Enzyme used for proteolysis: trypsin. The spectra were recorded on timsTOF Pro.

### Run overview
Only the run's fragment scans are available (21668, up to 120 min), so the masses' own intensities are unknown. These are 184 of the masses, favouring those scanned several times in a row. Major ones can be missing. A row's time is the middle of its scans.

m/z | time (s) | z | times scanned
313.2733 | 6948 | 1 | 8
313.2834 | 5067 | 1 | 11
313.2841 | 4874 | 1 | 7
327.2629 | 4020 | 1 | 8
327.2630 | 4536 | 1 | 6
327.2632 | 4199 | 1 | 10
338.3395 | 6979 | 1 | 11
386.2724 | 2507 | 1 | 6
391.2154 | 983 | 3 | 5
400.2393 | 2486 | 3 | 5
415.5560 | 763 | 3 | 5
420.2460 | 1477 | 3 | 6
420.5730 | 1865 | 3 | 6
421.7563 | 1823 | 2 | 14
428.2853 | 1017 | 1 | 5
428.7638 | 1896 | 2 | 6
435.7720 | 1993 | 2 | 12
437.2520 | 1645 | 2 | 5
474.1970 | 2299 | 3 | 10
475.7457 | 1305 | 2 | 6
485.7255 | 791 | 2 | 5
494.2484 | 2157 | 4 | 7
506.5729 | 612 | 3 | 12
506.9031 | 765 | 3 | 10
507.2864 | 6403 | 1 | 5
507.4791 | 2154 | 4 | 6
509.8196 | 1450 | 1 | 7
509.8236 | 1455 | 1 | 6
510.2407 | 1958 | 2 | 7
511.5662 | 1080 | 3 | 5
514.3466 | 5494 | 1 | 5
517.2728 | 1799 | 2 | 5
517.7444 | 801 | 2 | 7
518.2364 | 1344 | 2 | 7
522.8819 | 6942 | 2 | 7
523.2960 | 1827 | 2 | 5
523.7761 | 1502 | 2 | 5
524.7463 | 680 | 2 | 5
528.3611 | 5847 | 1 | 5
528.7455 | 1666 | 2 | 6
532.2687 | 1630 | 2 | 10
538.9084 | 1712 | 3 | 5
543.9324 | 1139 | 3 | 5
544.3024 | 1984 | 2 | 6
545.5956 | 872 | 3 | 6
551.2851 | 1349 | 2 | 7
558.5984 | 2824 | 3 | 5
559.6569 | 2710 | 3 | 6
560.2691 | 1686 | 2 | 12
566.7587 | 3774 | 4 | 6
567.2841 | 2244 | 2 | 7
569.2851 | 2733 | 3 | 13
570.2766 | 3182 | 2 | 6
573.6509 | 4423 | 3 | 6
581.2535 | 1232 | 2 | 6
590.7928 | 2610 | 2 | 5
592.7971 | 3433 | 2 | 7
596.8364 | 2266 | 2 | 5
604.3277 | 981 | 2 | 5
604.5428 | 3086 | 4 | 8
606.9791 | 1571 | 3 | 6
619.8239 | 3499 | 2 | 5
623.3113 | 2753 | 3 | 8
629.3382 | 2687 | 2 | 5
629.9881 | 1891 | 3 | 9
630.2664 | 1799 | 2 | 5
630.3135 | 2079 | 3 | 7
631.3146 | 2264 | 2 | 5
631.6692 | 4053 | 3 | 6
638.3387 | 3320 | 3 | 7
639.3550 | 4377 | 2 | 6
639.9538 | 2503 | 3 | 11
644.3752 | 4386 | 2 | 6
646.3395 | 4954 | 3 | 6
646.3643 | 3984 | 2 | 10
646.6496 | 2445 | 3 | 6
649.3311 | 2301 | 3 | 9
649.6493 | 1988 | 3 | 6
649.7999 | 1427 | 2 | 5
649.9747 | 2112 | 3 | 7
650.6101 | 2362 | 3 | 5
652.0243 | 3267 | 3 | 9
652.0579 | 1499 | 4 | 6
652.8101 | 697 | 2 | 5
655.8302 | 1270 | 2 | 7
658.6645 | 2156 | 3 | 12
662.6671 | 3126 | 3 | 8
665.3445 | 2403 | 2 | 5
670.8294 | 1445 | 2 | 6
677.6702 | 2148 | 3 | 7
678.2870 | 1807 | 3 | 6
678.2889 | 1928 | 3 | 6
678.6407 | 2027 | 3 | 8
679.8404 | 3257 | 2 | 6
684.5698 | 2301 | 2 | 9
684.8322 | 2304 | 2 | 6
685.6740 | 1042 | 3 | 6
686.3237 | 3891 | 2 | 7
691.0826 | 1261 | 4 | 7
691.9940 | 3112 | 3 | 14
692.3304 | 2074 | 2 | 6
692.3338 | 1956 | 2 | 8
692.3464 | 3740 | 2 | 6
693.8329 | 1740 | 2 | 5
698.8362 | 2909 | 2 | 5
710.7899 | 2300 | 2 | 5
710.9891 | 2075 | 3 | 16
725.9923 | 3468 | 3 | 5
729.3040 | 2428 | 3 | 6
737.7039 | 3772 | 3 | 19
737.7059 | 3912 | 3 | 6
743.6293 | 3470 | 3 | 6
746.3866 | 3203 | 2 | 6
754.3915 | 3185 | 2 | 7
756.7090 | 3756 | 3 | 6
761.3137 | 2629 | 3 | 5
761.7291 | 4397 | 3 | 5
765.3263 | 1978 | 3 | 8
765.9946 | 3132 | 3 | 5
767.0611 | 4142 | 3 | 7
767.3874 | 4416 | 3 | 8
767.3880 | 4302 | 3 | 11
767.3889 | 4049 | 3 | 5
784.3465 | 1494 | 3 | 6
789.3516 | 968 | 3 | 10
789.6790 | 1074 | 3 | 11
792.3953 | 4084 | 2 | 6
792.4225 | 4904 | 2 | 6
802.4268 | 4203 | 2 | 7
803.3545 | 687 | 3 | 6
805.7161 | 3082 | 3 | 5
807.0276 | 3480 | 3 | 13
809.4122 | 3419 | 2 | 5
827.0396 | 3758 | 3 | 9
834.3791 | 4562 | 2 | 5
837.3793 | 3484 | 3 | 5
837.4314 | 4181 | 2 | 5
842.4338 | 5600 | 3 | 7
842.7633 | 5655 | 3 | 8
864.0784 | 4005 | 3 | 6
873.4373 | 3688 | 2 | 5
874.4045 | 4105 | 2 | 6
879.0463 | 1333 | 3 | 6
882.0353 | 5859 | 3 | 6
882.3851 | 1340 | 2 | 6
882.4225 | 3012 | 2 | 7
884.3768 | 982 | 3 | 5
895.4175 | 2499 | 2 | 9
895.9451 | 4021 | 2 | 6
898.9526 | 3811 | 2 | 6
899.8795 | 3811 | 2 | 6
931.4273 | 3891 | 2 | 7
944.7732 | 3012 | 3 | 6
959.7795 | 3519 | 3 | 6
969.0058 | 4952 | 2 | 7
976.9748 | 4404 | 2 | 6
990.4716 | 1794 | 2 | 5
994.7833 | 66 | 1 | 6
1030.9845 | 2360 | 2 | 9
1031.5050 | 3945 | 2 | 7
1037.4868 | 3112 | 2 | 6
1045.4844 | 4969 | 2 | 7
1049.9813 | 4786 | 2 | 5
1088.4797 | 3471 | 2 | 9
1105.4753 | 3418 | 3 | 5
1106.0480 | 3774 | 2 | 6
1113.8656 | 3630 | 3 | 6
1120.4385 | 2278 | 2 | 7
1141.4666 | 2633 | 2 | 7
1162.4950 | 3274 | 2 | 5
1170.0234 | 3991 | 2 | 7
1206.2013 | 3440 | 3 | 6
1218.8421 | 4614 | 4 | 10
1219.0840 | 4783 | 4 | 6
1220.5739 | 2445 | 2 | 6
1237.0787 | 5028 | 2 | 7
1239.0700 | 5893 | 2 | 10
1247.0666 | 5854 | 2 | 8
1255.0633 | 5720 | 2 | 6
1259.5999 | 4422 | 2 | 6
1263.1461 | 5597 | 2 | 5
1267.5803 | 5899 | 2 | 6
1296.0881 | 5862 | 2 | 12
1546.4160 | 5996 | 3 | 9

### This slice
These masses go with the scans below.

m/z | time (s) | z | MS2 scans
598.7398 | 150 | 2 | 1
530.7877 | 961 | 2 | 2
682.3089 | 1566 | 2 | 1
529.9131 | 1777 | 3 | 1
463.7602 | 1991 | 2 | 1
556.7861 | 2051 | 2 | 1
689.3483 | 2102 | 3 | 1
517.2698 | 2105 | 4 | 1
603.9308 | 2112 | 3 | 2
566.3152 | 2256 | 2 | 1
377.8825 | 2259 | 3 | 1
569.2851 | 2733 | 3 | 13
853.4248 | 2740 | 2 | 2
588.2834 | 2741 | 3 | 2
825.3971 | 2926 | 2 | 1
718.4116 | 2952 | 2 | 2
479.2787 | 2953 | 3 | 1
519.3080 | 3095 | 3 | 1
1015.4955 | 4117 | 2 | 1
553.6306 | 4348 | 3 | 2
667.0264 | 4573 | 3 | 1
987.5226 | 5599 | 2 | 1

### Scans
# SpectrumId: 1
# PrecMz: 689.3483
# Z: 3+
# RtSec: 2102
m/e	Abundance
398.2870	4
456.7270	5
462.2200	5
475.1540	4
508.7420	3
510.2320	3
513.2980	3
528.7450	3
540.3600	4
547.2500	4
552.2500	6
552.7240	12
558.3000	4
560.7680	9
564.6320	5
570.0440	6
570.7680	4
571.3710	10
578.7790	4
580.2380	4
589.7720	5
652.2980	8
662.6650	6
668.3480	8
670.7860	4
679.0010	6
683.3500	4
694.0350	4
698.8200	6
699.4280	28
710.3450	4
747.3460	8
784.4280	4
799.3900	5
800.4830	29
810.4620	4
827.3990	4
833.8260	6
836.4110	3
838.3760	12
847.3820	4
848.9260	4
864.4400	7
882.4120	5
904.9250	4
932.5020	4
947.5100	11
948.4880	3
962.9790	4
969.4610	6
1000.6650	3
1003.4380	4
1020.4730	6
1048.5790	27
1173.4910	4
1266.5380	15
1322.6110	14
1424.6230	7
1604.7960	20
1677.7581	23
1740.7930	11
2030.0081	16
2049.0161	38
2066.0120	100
Putative IDs:
1. KFADHQAGYTM(ox)TGAPTIIK | 0.99
Peaks accounted for:
* 571.37 = y5
* 683.35 = p-H2O+++
* 699.43 = y7
* 800.48 = y8
* 838.38 = b8-NH3
* 847.38 = b16++
* 947.51 = y9
* 969.46 = y18++
* 1048.58 = y10
* 1266.54 = b11
* 1424.62 = b13
* 1604.80 = y15
* 2066.01 = p

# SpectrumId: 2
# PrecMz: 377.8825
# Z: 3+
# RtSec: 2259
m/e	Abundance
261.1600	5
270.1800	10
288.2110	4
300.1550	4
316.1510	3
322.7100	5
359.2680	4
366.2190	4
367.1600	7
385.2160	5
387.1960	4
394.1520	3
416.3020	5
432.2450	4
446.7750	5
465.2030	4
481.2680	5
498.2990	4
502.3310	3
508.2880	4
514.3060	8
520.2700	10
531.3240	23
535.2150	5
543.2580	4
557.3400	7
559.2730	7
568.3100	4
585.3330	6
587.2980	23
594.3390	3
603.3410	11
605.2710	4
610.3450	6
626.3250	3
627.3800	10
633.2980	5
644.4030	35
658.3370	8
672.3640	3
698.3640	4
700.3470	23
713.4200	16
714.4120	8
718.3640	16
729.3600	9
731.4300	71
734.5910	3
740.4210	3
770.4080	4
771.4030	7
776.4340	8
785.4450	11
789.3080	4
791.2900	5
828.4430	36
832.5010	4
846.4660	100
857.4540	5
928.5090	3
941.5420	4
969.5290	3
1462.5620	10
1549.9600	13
Putative IDs:
1. TALDSLDRIK | 0.99
Peaks accounted for:
* 300.16 = internal-ALD
* 316.15 = internal-LDS
* 322.71 = y5++
* 366.22 = y6++
* 385.22 = internal-LDR
* 416.30 = y3
* 498.30 = internal-LDRI
* 514.31 = y4-NH3
* 531.32 = y4
* 627.38 = y5-NH3
* 644.40 = y5
* 713.42 = y6-H2O
* 714.41 = y6-NH3
* 731.43 = y6
* 828.44 = y7-H2O
* 846.47 = y7
* 941.54 = y8-H2O

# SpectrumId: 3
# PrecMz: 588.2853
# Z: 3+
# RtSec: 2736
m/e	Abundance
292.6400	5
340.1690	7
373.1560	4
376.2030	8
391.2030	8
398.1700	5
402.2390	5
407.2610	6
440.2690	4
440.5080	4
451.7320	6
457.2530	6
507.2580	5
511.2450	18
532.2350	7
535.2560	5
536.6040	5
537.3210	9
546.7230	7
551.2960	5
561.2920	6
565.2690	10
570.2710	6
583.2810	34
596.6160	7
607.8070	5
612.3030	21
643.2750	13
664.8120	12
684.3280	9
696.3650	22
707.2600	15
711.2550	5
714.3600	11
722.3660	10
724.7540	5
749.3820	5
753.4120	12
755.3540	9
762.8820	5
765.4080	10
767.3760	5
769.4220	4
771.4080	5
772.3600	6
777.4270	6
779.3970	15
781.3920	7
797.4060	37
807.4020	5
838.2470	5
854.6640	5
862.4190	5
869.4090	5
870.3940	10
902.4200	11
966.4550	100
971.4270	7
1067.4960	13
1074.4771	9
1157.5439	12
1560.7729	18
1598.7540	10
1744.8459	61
Putative IDs:
1. (cam)-KPGQDLTPM(ox)DAEFLK | 0.25
2. KPGQD(cam)LTPM(ox)DAEFLK | 0.05
3. another sequence or form | 0.70
Fragments explained for the leading candidate:
* 340.17 = b6-NH3++
* 407.26 = y3
* 511.25 = internal-PGQDL
* 565.27 = b5-H2O
* 583.28 = b5
* 696.37 = b6
* 722.37 = y6
* 779.40 = b7-H2O
* 797.41 = b7
* 869.41 = y7
* 966.46 = y8
* 1067.50 = y9
* 1598.75 = b14-H2O

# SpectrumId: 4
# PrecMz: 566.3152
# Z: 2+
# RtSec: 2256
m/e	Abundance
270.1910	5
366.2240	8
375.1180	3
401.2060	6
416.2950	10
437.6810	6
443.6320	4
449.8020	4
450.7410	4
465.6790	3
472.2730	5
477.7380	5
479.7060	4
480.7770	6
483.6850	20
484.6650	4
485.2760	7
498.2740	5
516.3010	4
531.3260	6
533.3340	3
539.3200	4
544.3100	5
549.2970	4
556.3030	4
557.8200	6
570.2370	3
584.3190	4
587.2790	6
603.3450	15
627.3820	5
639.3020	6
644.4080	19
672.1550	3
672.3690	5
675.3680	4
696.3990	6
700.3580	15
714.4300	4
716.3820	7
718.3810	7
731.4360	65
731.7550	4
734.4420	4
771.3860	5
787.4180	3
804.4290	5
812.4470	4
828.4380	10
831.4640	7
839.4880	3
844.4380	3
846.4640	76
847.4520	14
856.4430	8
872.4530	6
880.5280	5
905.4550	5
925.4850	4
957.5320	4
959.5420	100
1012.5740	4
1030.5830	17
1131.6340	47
Same neutral mass as scan 2, in a different charge state and at about the same time. The peaks in common include that scan's y3, y4, y5, y6, y6++ and y7.
Putative IDs:
1. TALDSLDRIK | 0.99
Peaks accounted for:
* 270.19 = internal-RI
* 366.22 = y6++
* 401.21 = b4
* 416.30 = y3
* 531.33 = y4
* 627.38 = y5-NH3
* 644.41 = y5
* 731.44 = y6
* 846.46 = y7
* 872.45 = b8
* 959.54 = y8
* 1012.57 = y9-H2O
* 1030.58 = y9
* 1131.63 = p

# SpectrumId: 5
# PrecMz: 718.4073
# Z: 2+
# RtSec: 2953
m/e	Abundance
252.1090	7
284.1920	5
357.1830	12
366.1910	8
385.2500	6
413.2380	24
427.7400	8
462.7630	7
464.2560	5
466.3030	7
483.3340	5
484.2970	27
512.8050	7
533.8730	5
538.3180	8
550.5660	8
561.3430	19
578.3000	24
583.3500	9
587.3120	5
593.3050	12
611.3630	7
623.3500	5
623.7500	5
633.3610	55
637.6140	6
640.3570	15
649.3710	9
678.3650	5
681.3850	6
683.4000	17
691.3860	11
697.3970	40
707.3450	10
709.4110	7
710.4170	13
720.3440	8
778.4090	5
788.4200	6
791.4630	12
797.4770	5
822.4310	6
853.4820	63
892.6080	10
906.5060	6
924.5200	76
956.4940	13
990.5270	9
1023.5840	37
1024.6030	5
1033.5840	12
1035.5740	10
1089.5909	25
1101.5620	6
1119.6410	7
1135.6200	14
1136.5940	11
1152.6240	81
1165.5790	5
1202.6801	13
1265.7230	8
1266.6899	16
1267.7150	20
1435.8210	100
Putative IDs:
1. AVLEVAGVHNVLSK | 0.99
Peaks accounted for:
* 252.11 = internal-HN
* 284.19 = b3
* 413.24 = b4
* 462.76 = y9++
* 464.26 = internal-HNVL
* 583.35 = b6
* 633.36 = y12++
* 640.36 = b7
* 697.40 = y6
* 709.41 = p-H2O++
* 853.48 = y8
* 906.51 = y9-H2O
* 924.52 = y9
* 990.53 = b10
* 1023.58 = y10
* 1089.59 = b11
* 1135.62 = y11-NH3
* 1152.62 = y11
* 1202.68 = b12
* 1265.72 = y12
* 1435.82 = p

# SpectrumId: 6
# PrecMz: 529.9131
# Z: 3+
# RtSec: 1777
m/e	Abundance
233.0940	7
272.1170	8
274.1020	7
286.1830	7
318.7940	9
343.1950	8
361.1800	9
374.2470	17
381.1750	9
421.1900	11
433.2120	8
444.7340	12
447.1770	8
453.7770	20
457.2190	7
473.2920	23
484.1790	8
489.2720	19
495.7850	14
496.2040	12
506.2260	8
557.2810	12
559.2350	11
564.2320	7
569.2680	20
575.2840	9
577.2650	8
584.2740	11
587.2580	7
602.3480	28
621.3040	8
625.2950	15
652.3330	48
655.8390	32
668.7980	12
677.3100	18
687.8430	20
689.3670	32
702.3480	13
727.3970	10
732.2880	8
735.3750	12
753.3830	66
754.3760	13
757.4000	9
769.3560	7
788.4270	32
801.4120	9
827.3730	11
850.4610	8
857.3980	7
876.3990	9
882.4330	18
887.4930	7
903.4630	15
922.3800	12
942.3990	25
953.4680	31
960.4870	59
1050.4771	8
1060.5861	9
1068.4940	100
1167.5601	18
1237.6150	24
Putative IDs:
1. FSDAVDAETYDARK | 0.99
Peaks accounted for:
* 274.10 = internal-SDA
* 286.18 = y2-NH3
* 374.25 = y3
* 433.21 = y7-NH3++
* 489.27 = y4
* 575.28 = y10-H2O++
* 584.27 = y10++
* 652.33 = y5
* 668.80 = y12-NH3++
* 677.31 = y12++
* 735.38 = y6-H2O
* 753.38 = y6
* 882.43 = y7
* 953.47 = y8
* 1050.48 = y9-H2O
* 1068.49 = y9
* 1167.56 = y10

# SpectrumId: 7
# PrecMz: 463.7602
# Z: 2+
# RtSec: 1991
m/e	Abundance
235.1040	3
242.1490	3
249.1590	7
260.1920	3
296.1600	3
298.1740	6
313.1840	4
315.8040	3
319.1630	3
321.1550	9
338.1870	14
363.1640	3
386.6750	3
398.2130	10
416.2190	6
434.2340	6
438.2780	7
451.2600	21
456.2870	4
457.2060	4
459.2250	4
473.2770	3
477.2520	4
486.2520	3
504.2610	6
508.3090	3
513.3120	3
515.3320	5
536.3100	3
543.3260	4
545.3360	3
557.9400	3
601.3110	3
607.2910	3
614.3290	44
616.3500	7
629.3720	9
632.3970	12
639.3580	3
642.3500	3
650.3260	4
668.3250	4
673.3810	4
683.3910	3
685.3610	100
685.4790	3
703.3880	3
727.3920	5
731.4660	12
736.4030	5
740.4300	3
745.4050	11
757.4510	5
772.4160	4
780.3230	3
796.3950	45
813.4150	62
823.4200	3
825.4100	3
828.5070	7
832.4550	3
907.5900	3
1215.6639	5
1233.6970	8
Putative IDs:
1. LQAYLYR | 0.85
2. another sequence or form | 0.15
Peaks accounted for:
* 235.10 = internal-AY
* 242.15 = b2
* 296.16 = b3-NH3
* 313.18 = b3
* 321.16 = y2-NH3
* 338.19 = y2
* 363.16 = internal-QAY
* 434.23 = y3-NH3
* 451.26 = y3
* 459.23 = b4-NH3
* 614.33 = y4
* 668.33 = y5-NH3
* 685.36 = y5
* 796.40 = y6-NH3
* 813.42 = y6

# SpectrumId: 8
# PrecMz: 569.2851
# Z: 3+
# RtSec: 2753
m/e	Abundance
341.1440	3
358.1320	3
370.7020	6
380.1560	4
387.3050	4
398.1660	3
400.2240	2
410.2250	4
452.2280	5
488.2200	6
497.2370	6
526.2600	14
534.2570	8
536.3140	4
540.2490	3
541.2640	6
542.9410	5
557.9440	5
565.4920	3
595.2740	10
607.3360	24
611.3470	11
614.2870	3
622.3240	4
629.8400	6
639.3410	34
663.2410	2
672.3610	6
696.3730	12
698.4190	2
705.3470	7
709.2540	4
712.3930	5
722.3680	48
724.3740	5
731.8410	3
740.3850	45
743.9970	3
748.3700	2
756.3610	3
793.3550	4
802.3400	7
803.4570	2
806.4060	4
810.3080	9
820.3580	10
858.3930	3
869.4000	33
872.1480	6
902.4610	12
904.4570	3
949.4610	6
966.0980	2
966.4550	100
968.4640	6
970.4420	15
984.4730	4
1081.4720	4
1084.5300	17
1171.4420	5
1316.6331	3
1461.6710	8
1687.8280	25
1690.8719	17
Putative IDs:
1. KPGQDLTPM(ox)DAEFLK | 0.99
Peaks accounted for:
* 370.70 = b7++
* 398.17 = internal-PGQD
* 410.23 = b8-H2O++
* 526.26 = b5
* 534.26 = y9++
* 536.31 = y4
* 607.34 = y5
* 611.35 = a6
* 622.32 = b6-NH3
* 639.34 = b6
* 705.35 = y6-NH3
* 712.39 = a7
* 722.37 = y6
* 731.84 = y13-H2O++
* 740.39 = b7
* 869.40 = y7
* 902.46 = y8-CH4SO
* 966.46 = y8
* 984.47 = b9
* 1081.47 = b10-H2O

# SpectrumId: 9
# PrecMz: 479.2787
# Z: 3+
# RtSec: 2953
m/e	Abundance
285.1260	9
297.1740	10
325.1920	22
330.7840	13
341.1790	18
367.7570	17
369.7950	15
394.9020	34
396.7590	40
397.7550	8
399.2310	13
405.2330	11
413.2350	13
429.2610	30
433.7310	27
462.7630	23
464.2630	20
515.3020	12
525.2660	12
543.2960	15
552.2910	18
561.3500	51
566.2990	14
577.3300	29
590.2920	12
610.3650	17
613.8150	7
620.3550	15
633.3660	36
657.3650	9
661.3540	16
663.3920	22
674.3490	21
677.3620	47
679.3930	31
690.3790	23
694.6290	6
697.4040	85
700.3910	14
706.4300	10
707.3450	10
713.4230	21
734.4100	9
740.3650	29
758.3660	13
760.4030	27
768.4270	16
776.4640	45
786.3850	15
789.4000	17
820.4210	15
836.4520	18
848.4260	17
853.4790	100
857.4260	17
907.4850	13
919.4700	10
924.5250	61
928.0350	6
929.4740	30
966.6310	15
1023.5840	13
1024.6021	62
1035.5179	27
Same neutral mass as scan 5, in a different charge state and at about the same time. Shared peaks include scan 5's b4, y6, y8, y9, y9++, y10 and y12++.
Putative IDs:
1. AVLEVAGVHNVLSK | 0.90
Peaks accounted for:
* 413.24 = b4
* 429.26 = y4-NH3
* 462.76 = y9++
* 633.37 = y12++
* 679.39 = y6-H2O
* 697.40 = y6
* 836.45 = y8-NH3
* 853.48 = y8
* 907.49 = y9-NH3
* 924.53 = y9
* 1023.58 = y10

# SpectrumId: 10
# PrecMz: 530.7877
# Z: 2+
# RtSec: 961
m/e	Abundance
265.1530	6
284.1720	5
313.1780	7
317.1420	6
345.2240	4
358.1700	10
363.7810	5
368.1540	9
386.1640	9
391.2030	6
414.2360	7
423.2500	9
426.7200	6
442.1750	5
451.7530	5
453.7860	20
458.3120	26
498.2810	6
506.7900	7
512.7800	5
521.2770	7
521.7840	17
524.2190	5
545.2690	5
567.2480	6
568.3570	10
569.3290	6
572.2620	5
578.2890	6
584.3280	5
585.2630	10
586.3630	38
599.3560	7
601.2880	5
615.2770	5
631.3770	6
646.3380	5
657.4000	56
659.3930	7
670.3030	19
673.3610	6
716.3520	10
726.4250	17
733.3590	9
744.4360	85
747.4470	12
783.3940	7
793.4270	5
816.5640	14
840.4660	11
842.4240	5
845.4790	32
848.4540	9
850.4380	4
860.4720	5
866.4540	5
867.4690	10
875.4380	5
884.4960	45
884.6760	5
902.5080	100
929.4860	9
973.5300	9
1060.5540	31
Putative IDs:
1. SAGTSAQLVAR | 0.99
Peaks accounted for:
* 317.14 = b4
* 345.22 = y3
* 386.16 = b5-H2O
* 414.24 = y8-H2O++
* 423.25 = y8++
* 451.75 = y9++
* 458.31 = y4
* 521.78 = p-H2O++
* 569.33 = y5-NH3
* 585.26 = b7-H2O
* 586.36 = y5
* 657.40 = y6
* 716.35 = b8
* 726.43 = y7-H2O
* 744.44 = y7
* 845.48 = y8
* 884.50 = y9-H2O
* 902.51 = y9
* 973.53 = y10

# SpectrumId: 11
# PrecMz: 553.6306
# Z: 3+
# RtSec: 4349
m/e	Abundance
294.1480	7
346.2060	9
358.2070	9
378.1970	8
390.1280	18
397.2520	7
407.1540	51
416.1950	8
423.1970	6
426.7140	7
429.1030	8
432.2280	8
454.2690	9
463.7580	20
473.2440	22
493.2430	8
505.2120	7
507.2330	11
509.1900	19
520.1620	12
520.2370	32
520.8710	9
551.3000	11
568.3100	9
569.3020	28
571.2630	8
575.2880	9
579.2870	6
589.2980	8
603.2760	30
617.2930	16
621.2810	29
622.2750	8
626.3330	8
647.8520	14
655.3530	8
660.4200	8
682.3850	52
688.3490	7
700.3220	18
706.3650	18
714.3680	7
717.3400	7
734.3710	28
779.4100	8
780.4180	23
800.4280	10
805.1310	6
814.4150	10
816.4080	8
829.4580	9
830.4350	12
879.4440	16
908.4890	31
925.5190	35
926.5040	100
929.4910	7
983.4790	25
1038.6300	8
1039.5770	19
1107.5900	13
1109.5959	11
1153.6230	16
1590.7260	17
Putative IDs:
1. TIYENLPFLNGIHK | 0.99
Peaks accounted for:
* 358.21 = internal-LPF
* 378.20 = b3
* 397.25 = y3
* 407.15 = internal-YEN
* 454.27 = y4
* 507.23 = b4
* 520.24 = internal-IYEN
* 551.30 = y5-NH3
* 568.31 = y5
* 603.28 = b5-H2O
* 621.28 = b5
* 706.37 = a6
* 714.37 = y12-NH3++
* 717.34 = b6-NH3
* 734.37 = b6
* 779.41 = y13++
* 908.49 = y8-NH3
* 925.52 = y8
* 1038.63 = y9

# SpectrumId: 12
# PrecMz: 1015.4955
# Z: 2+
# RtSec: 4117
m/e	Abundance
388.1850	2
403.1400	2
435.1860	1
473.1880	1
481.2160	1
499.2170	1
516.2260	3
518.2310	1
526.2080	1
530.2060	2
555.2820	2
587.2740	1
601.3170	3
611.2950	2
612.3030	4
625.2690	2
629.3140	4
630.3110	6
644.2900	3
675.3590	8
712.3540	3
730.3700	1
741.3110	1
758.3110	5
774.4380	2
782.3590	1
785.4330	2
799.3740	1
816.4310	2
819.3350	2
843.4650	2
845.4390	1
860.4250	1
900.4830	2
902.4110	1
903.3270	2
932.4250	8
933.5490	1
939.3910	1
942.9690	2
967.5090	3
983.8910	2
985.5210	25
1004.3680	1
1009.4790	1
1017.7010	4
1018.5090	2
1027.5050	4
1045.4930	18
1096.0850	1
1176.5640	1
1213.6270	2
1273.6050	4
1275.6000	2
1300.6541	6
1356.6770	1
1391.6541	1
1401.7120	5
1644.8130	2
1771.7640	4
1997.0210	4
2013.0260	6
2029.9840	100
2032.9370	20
Putative IDs:
1. LGSEEITSDIPNVGESALAK | 0.90
Peaks accounted for:
* 403.14 = internal-GSEE
* 516.23 = b5
* 601.32 = y6-NH3
* 611.30 = b6-H2O
* 629.31 = b6
* 675.36 = y7
* 712.35 = b7-H2O
* 730.37 = b7
* 774.44 = y8
* 799.37 = b8-H2O
* 932.43 = b9
* 967.51 = y10-H2O
* 985.52 = y10
* 1027.51 = b10-H2O
* 1045.49 = b10
* 1213.63 = y12
* 1300.65 = y13
* 1401.71 = y14

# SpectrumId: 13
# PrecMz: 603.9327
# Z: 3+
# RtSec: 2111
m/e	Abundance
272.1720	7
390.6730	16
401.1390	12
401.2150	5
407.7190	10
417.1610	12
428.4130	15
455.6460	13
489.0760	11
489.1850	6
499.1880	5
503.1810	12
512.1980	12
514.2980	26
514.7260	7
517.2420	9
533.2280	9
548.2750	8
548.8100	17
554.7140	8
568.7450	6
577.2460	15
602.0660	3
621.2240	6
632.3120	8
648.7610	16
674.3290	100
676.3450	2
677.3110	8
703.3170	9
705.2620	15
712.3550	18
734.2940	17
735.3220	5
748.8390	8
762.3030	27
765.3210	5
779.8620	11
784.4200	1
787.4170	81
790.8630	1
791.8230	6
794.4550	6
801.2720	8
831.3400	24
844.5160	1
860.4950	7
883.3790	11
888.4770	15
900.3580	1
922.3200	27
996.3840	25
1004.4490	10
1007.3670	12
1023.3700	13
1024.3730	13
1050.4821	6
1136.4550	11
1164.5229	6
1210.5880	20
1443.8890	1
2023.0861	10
Putative IDs:
1. LDRC(cam)GC(cam)C(cam)TIC(cam)LEPR | 0.99
Peaks accounted for:
* 272.17 = y2
* 401.22 = y3
* 489.19 = internal-DRC(cam)G
* 503.18 = b8-H2O++
* 512.20 = b8++
* 514.30 = y4
* 568.75 = b9++
* 648.76 = b10++
* 674.33 = y5
* 762.30 = b6
* 787.42 = y6
* 888.48 = y7
* 922.32 = b7
* 1023.37 = b8
* 1024.37 = b8 M+1
* 1136.46 = b9

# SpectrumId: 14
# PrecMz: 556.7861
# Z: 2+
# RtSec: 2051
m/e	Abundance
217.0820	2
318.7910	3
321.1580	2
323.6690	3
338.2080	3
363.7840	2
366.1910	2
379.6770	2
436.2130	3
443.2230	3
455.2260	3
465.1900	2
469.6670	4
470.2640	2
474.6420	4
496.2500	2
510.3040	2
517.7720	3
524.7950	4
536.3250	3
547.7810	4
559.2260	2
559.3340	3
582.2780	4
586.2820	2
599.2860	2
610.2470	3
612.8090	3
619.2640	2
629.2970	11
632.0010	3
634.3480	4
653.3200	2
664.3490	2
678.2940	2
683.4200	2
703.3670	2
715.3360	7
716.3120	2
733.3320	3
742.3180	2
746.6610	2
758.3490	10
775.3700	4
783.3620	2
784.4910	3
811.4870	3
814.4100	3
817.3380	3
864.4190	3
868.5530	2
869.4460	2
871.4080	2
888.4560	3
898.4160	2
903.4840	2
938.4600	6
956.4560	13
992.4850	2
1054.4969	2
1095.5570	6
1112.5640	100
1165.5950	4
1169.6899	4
Putative IDs:
1. (pyro)-QILEDAERR | 0.85
2. another sequence or form | 0.15
Peaks accounted for:
* 323.67 = y5++
* 338.21 = b3
* 379.68 = y6-NH3++
* 547.78 = p-H2O++
* 582.28 = b5
* 629.30 = y5-NH3
* 653.32 = b6
* 758.35 = y6-NH3
* 775.37 = y6
* 888.46 = y7
* 938.46 = b8

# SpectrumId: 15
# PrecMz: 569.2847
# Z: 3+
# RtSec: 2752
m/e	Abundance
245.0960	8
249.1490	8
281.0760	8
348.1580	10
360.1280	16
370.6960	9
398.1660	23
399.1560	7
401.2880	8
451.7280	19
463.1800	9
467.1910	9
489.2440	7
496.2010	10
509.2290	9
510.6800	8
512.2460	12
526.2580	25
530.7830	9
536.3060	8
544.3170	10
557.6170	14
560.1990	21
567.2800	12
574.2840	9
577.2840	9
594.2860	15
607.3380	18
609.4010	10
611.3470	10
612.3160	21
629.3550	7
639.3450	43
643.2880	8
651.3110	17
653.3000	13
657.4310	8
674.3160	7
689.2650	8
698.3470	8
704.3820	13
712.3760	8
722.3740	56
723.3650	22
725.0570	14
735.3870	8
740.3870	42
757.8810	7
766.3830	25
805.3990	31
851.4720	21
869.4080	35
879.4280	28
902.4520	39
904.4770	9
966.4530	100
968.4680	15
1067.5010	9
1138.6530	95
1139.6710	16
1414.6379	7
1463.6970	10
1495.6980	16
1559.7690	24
Same precursor as scan 8 and at about the same time. The peaks in common include scan 8's b6, b7, b7++, y4, y5, y6, y7 and y8.
Putative IDs:
1. KPGQDLTPM(ox)DAEFLK | 0.99
Peaks accounted for:
* 370.70 = b7++
* 398.17 = internal-PGQD
* 463.18 = internal-DAEF
* 509.23 = b5-NH3
* 526.26 = b5
* 536.31 = y4
* 560.20 = internal-PM(ox)DAE
* 607.34 = y5
* 611.35 = a6
* 639.35 = b6
* 722.37 = y6
* 723.37 = b7-NH3
* 740.39 = b7
* 805.40 = y7-CH4SO
* 869.41 = y7
* 902.45 = y8-CH4SO
* 966.45 = y8
* 1067.50 = y9
* 1463.70 = y13-NH3
* 1559.77 = b14

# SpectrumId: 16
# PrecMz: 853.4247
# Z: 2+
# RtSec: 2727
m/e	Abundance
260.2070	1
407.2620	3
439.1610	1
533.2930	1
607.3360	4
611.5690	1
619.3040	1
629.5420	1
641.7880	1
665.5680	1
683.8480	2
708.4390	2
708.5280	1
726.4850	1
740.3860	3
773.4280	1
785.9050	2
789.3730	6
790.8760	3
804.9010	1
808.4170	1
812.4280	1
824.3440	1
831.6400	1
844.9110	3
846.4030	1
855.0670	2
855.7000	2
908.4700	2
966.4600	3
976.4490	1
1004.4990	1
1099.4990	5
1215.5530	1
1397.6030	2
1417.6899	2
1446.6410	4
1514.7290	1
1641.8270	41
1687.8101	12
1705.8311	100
The same neutral mass as scan 8, at another charge and at about the same time. The peaks in common include that scan's b7, y5 and y8.
Putative IDs:
1. KPGQDLTPM(ox)DAEFLK | 0.90
Peaks accounted for:
* 407.26 = y3
* 607.34 = y5
* 740.39 = b7
* 789.37 = y14++
* 844.91 = p-NH3++
* 966.46 = y8
* 1099.50 = b10
* 1446.64 = b13
* 1705.83 = p

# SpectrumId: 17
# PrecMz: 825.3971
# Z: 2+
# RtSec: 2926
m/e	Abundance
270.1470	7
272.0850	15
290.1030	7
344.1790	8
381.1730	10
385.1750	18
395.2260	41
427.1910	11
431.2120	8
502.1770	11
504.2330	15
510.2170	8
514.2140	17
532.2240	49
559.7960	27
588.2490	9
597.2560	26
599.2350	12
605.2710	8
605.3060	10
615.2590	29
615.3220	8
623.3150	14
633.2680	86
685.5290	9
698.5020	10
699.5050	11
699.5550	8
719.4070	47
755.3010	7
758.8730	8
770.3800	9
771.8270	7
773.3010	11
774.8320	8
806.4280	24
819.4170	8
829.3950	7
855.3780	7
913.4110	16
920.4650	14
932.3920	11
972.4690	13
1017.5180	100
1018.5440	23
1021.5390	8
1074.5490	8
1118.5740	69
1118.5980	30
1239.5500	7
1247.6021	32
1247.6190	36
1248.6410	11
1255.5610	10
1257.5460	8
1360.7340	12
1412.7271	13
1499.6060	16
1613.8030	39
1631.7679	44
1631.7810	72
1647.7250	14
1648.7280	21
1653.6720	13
Putative IDs:
1. DSSLETPNSPQVFTK | 0.99
Peaks accounted for:
* 272.09 = b3-H2O
* 290.10 = b3
* 344.18 = internal-LET
* 385.18 = b4-H2O
* 395.23 = y3
* 427.19 = internal-NSPQ
* 431.21 = internal-SLET
* 514.21 = b5-H2O
* 532.22 = b5
* 559.80 = y10++
* 605.27 = a6
* 615.26 = b6-H2O
* 615.32 = y11-H2O++
* 623.32 = internal-PNSPQV
* 633.27 = b6
* 719.41 = y6
* 758.87 = y14-H2O++
* 806.43 = y7
* 920.47 = y8
* 1017.52 = y9
* 1118.57 = y10
* 1247.62 = y11
* 1255.56 = b12
* 1360.73 = y12

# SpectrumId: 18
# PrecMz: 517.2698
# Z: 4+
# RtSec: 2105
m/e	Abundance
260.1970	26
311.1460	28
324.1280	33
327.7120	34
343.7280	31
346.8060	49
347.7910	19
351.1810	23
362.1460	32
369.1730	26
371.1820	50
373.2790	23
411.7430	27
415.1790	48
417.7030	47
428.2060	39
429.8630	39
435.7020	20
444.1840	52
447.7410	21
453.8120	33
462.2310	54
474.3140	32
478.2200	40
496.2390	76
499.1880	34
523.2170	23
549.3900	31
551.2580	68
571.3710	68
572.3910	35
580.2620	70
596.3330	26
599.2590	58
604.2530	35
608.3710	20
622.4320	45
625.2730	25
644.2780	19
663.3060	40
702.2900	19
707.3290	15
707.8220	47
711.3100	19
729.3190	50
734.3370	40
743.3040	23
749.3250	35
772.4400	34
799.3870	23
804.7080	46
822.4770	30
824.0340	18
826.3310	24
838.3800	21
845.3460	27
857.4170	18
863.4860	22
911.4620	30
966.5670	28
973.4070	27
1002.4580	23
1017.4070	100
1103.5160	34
Putative IDs:
1. KFADHQAGYTM(ox)TGAPTIIK | 0.90
Peaks accounted for:
* 260.20 = y2
* 373.28 = y3
* 428.21 = b8++
* 462.23 = b4
* 551.26 = b10-H2O++
* 571.37 = y5
* 625.27 = b11-NH3++
* 838.38 = b8-NH3

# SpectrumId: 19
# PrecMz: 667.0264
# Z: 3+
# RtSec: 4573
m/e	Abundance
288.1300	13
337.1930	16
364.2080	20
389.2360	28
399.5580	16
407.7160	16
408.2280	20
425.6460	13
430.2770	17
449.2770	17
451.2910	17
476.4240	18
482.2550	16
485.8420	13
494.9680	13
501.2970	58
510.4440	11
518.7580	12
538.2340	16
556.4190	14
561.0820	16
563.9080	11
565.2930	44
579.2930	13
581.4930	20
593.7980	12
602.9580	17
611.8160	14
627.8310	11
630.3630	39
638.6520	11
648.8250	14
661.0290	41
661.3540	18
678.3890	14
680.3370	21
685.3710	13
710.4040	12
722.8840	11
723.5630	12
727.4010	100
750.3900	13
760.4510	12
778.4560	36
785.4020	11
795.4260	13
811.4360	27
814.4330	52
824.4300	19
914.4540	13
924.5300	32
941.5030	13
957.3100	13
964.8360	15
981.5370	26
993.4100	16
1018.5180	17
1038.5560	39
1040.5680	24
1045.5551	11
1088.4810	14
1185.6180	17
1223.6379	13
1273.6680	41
Putative IDs:
1. IGAVHSIVFGGFSPEALAAR | 0.90
Peaks accounted for:
* 364.21 = y7++
* 389.24 = b8++
* 430.28 = y4
* 611.82 = y12++
* 627.83 = b13-H2O++
* 630.36 = y6
* 661.03 = p-H2O+++
* 661.35 = y13++
* 678.39 = b7
* 685.37 = b14++
* 727.40 = y7
* 785.40 = b16++
* 814.43 = y8
* 924.53 = b9
* 981.54 = b10
* 1018.52 = y10
* 1038.56 = b11
* 1185.62 = b12

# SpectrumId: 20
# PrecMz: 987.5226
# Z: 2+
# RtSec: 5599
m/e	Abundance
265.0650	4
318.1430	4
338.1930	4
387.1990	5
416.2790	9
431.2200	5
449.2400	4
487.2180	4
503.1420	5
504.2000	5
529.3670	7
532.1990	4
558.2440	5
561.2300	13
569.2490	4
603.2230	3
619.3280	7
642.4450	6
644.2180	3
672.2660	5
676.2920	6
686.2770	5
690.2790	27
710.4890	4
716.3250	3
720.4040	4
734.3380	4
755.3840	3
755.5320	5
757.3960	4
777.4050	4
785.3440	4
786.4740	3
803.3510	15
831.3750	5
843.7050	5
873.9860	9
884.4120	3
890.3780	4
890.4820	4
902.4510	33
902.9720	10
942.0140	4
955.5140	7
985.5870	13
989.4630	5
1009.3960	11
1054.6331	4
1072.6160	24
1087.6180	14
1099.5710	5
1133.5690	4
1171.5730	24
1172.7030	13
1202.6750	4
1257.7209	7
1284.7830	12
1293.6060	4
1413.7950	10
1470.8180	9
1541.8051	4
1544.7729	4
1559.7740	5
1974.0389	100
Putative IDs:
1. AVM(ox)DAGELVSDDIIIGLVK | 0.99
Peaks accounted for:
* 318.14 = b3
* 416.28 = y4
* 504.20 = b5
* 529.37 = y5
* 561.23 = b6
* 642.45 = y6
* 672.27 = b7-H2O
* 690.28 = b7
* 755.53 = y7
* 785.34 = b8-H2O
* 803.35 = b8
* 884.41 = b9-H2O
* 902.45 = y17++
* 955.51 = p-CH4SO++
* 985.59 = y9
* 989.46 = b10
* 1054.63 = y10-H2O
* 1072.62 = y10
* 1284.78 = y12
* 1413.80 = y13
* 1470.82 = y14
* 1974.04 = p

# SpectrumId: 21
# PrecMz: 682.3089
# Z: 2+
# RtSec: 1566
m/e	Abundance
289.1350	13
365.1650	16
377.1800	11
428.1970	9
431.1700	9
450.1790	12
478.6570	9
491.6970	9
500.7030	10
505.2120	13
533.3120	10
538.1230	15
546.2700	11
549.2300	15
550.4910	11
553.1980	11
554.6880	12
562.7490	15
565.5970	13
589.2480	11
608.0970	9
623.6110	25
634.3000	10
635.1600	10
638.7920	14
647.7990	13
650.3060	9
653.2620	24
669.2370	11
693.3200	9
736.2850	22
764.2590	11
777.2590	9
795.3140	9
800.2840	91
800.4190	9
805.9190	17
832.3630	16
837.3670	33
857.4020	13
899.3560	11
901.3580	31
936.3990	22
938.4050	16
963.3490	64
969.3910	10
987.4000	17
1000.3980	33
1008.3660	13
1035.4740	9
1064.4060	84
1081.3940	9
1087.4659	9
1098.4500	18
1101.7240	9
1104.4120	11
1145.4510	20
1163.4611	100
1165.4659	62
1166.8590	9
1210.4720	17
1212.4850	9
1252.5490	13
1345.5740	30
Putative IDs:
1. SIVTYM(ox)M(ox)EDSR | 0.90
Peaks accounted for:
* 377.18 = y3
* 638.79 = y10++
* 653.26 = y5
* 693.32 = b6-H2O
* 800.28 = y6
* 899.36 = y7-CH4SO
* 963.35 = y7
* 969.39 = b8-H2O
* 987.40 = b8
* 1000.40 = y8-CH4SO
* 1064.41 = y8
* 1145.45 = y9-H2O
* 1163.46 = y9

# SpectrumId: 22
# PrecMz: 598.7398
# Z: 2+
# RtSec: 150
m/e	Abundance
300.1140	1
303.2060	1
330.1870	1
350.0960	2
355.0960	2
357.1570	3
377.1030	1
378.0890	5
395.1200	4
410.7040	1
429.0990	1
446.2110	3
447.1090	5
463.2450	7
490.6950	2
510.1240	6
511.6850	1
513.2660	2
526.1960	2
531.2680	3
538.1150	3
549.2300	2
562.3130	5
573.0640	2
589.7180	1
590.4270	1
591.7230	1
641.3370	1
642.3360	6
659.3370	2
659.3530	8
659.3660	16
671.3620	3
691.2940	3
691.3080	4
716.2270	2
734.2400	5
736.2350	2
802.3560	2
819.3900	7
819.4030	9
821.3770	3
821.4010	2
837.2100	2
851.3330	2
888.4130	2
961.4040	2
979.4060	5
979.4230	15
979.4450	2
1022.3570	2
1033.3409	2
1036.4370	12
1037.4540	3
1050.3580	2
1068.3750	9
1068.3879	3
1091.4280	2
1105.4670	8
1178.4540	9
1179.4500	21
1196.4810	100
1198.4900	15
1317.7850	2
Putative IDs: unassigned

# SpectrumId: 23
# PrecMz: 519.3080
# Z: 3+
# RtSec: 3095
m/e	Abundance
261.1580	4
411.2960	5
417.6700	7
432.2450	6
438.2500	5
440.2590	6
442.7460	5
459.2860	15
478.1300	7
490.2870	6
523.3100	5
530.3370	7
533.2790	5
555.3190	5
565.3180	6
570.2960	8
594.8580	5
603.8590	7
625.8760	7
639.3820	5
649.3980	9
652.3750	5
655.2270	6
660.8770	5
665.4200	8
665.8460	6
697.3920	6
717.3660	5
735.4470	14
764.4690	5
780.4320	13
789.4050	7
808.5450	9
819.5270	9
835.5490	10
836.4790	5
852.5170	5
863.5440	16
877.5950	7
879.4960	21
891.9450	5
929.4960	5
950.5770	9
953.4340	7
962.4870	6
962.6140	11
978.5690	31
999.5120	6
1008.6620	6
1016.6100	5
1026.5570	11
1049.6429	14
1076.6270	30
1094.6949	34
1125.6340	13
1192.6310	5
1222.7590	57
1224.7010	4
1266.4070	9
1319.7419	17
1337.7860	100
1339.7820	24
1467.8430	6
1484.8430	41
Putative IDs:
1. AFDQGLRPIVVVNK | 0.90
Peaks accounted for:
* 261.16 = y2
* 411.30 = internal-IVVV
* 459.29 = y4
* 639.38 = b12-H2O++
* 660.88 = y12-NH3++
* 1094.69 = y10
* 1222.76 = y11
* 1337.79 = y12
* 1467.84 = y13-NH3
* 1484.84 = y13

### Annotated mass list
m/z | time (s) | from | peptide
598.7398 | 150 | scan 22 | unlabelled
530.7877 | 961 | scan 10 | SAGTSAQLVAR
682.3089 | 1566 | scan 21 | SIVTYM(ox)M(ox)EDSR
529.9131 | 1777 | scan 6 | FSDAVDAETYDARK
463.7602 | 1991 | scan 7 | LQAYLYR
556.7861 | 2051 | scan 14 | (pyro)-QILEDAERR
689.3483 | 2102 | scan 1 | KFADHQAGYTM(ox)TGAPTIIK
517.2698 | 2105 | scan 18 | KFADHQAGYTM(ox)TGAPTIIK
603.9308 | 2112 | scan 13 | LDRC(cam)GC(cam)C(cam)TIC(cam)LEPR
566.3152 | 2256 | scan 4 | TALDSLDRIK
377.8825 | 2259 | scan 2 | TALDSLDRIK
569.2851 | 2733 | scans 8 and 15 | KPGQDLTPM(ox)DAEFLK
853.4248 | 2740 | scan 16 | KPGQDLTPM(ox)DAEFLK
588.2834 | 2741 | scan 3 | (cam)-KPGQDLTPM(ox)DAEFLK (only a guess)
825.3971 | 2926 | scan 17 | DSSLETPNSPQVFTK
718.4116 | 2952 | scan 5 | AVLEVAGVHNVLSK
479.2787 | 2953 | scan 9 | AVLEVAGVHNVLSK
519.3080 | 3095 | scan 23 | AFDQGLRPIVVVNK
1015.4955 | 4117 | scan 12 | LGSEEITSDIPNVGESALAK
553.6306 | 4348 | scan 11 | TIYENLPFLNGIHK
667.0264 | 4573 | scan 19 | IGAVHSIVFGGFSPEALAAR
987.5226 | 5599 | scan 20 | AVM(ox)DAGELVSDDIIIGLVK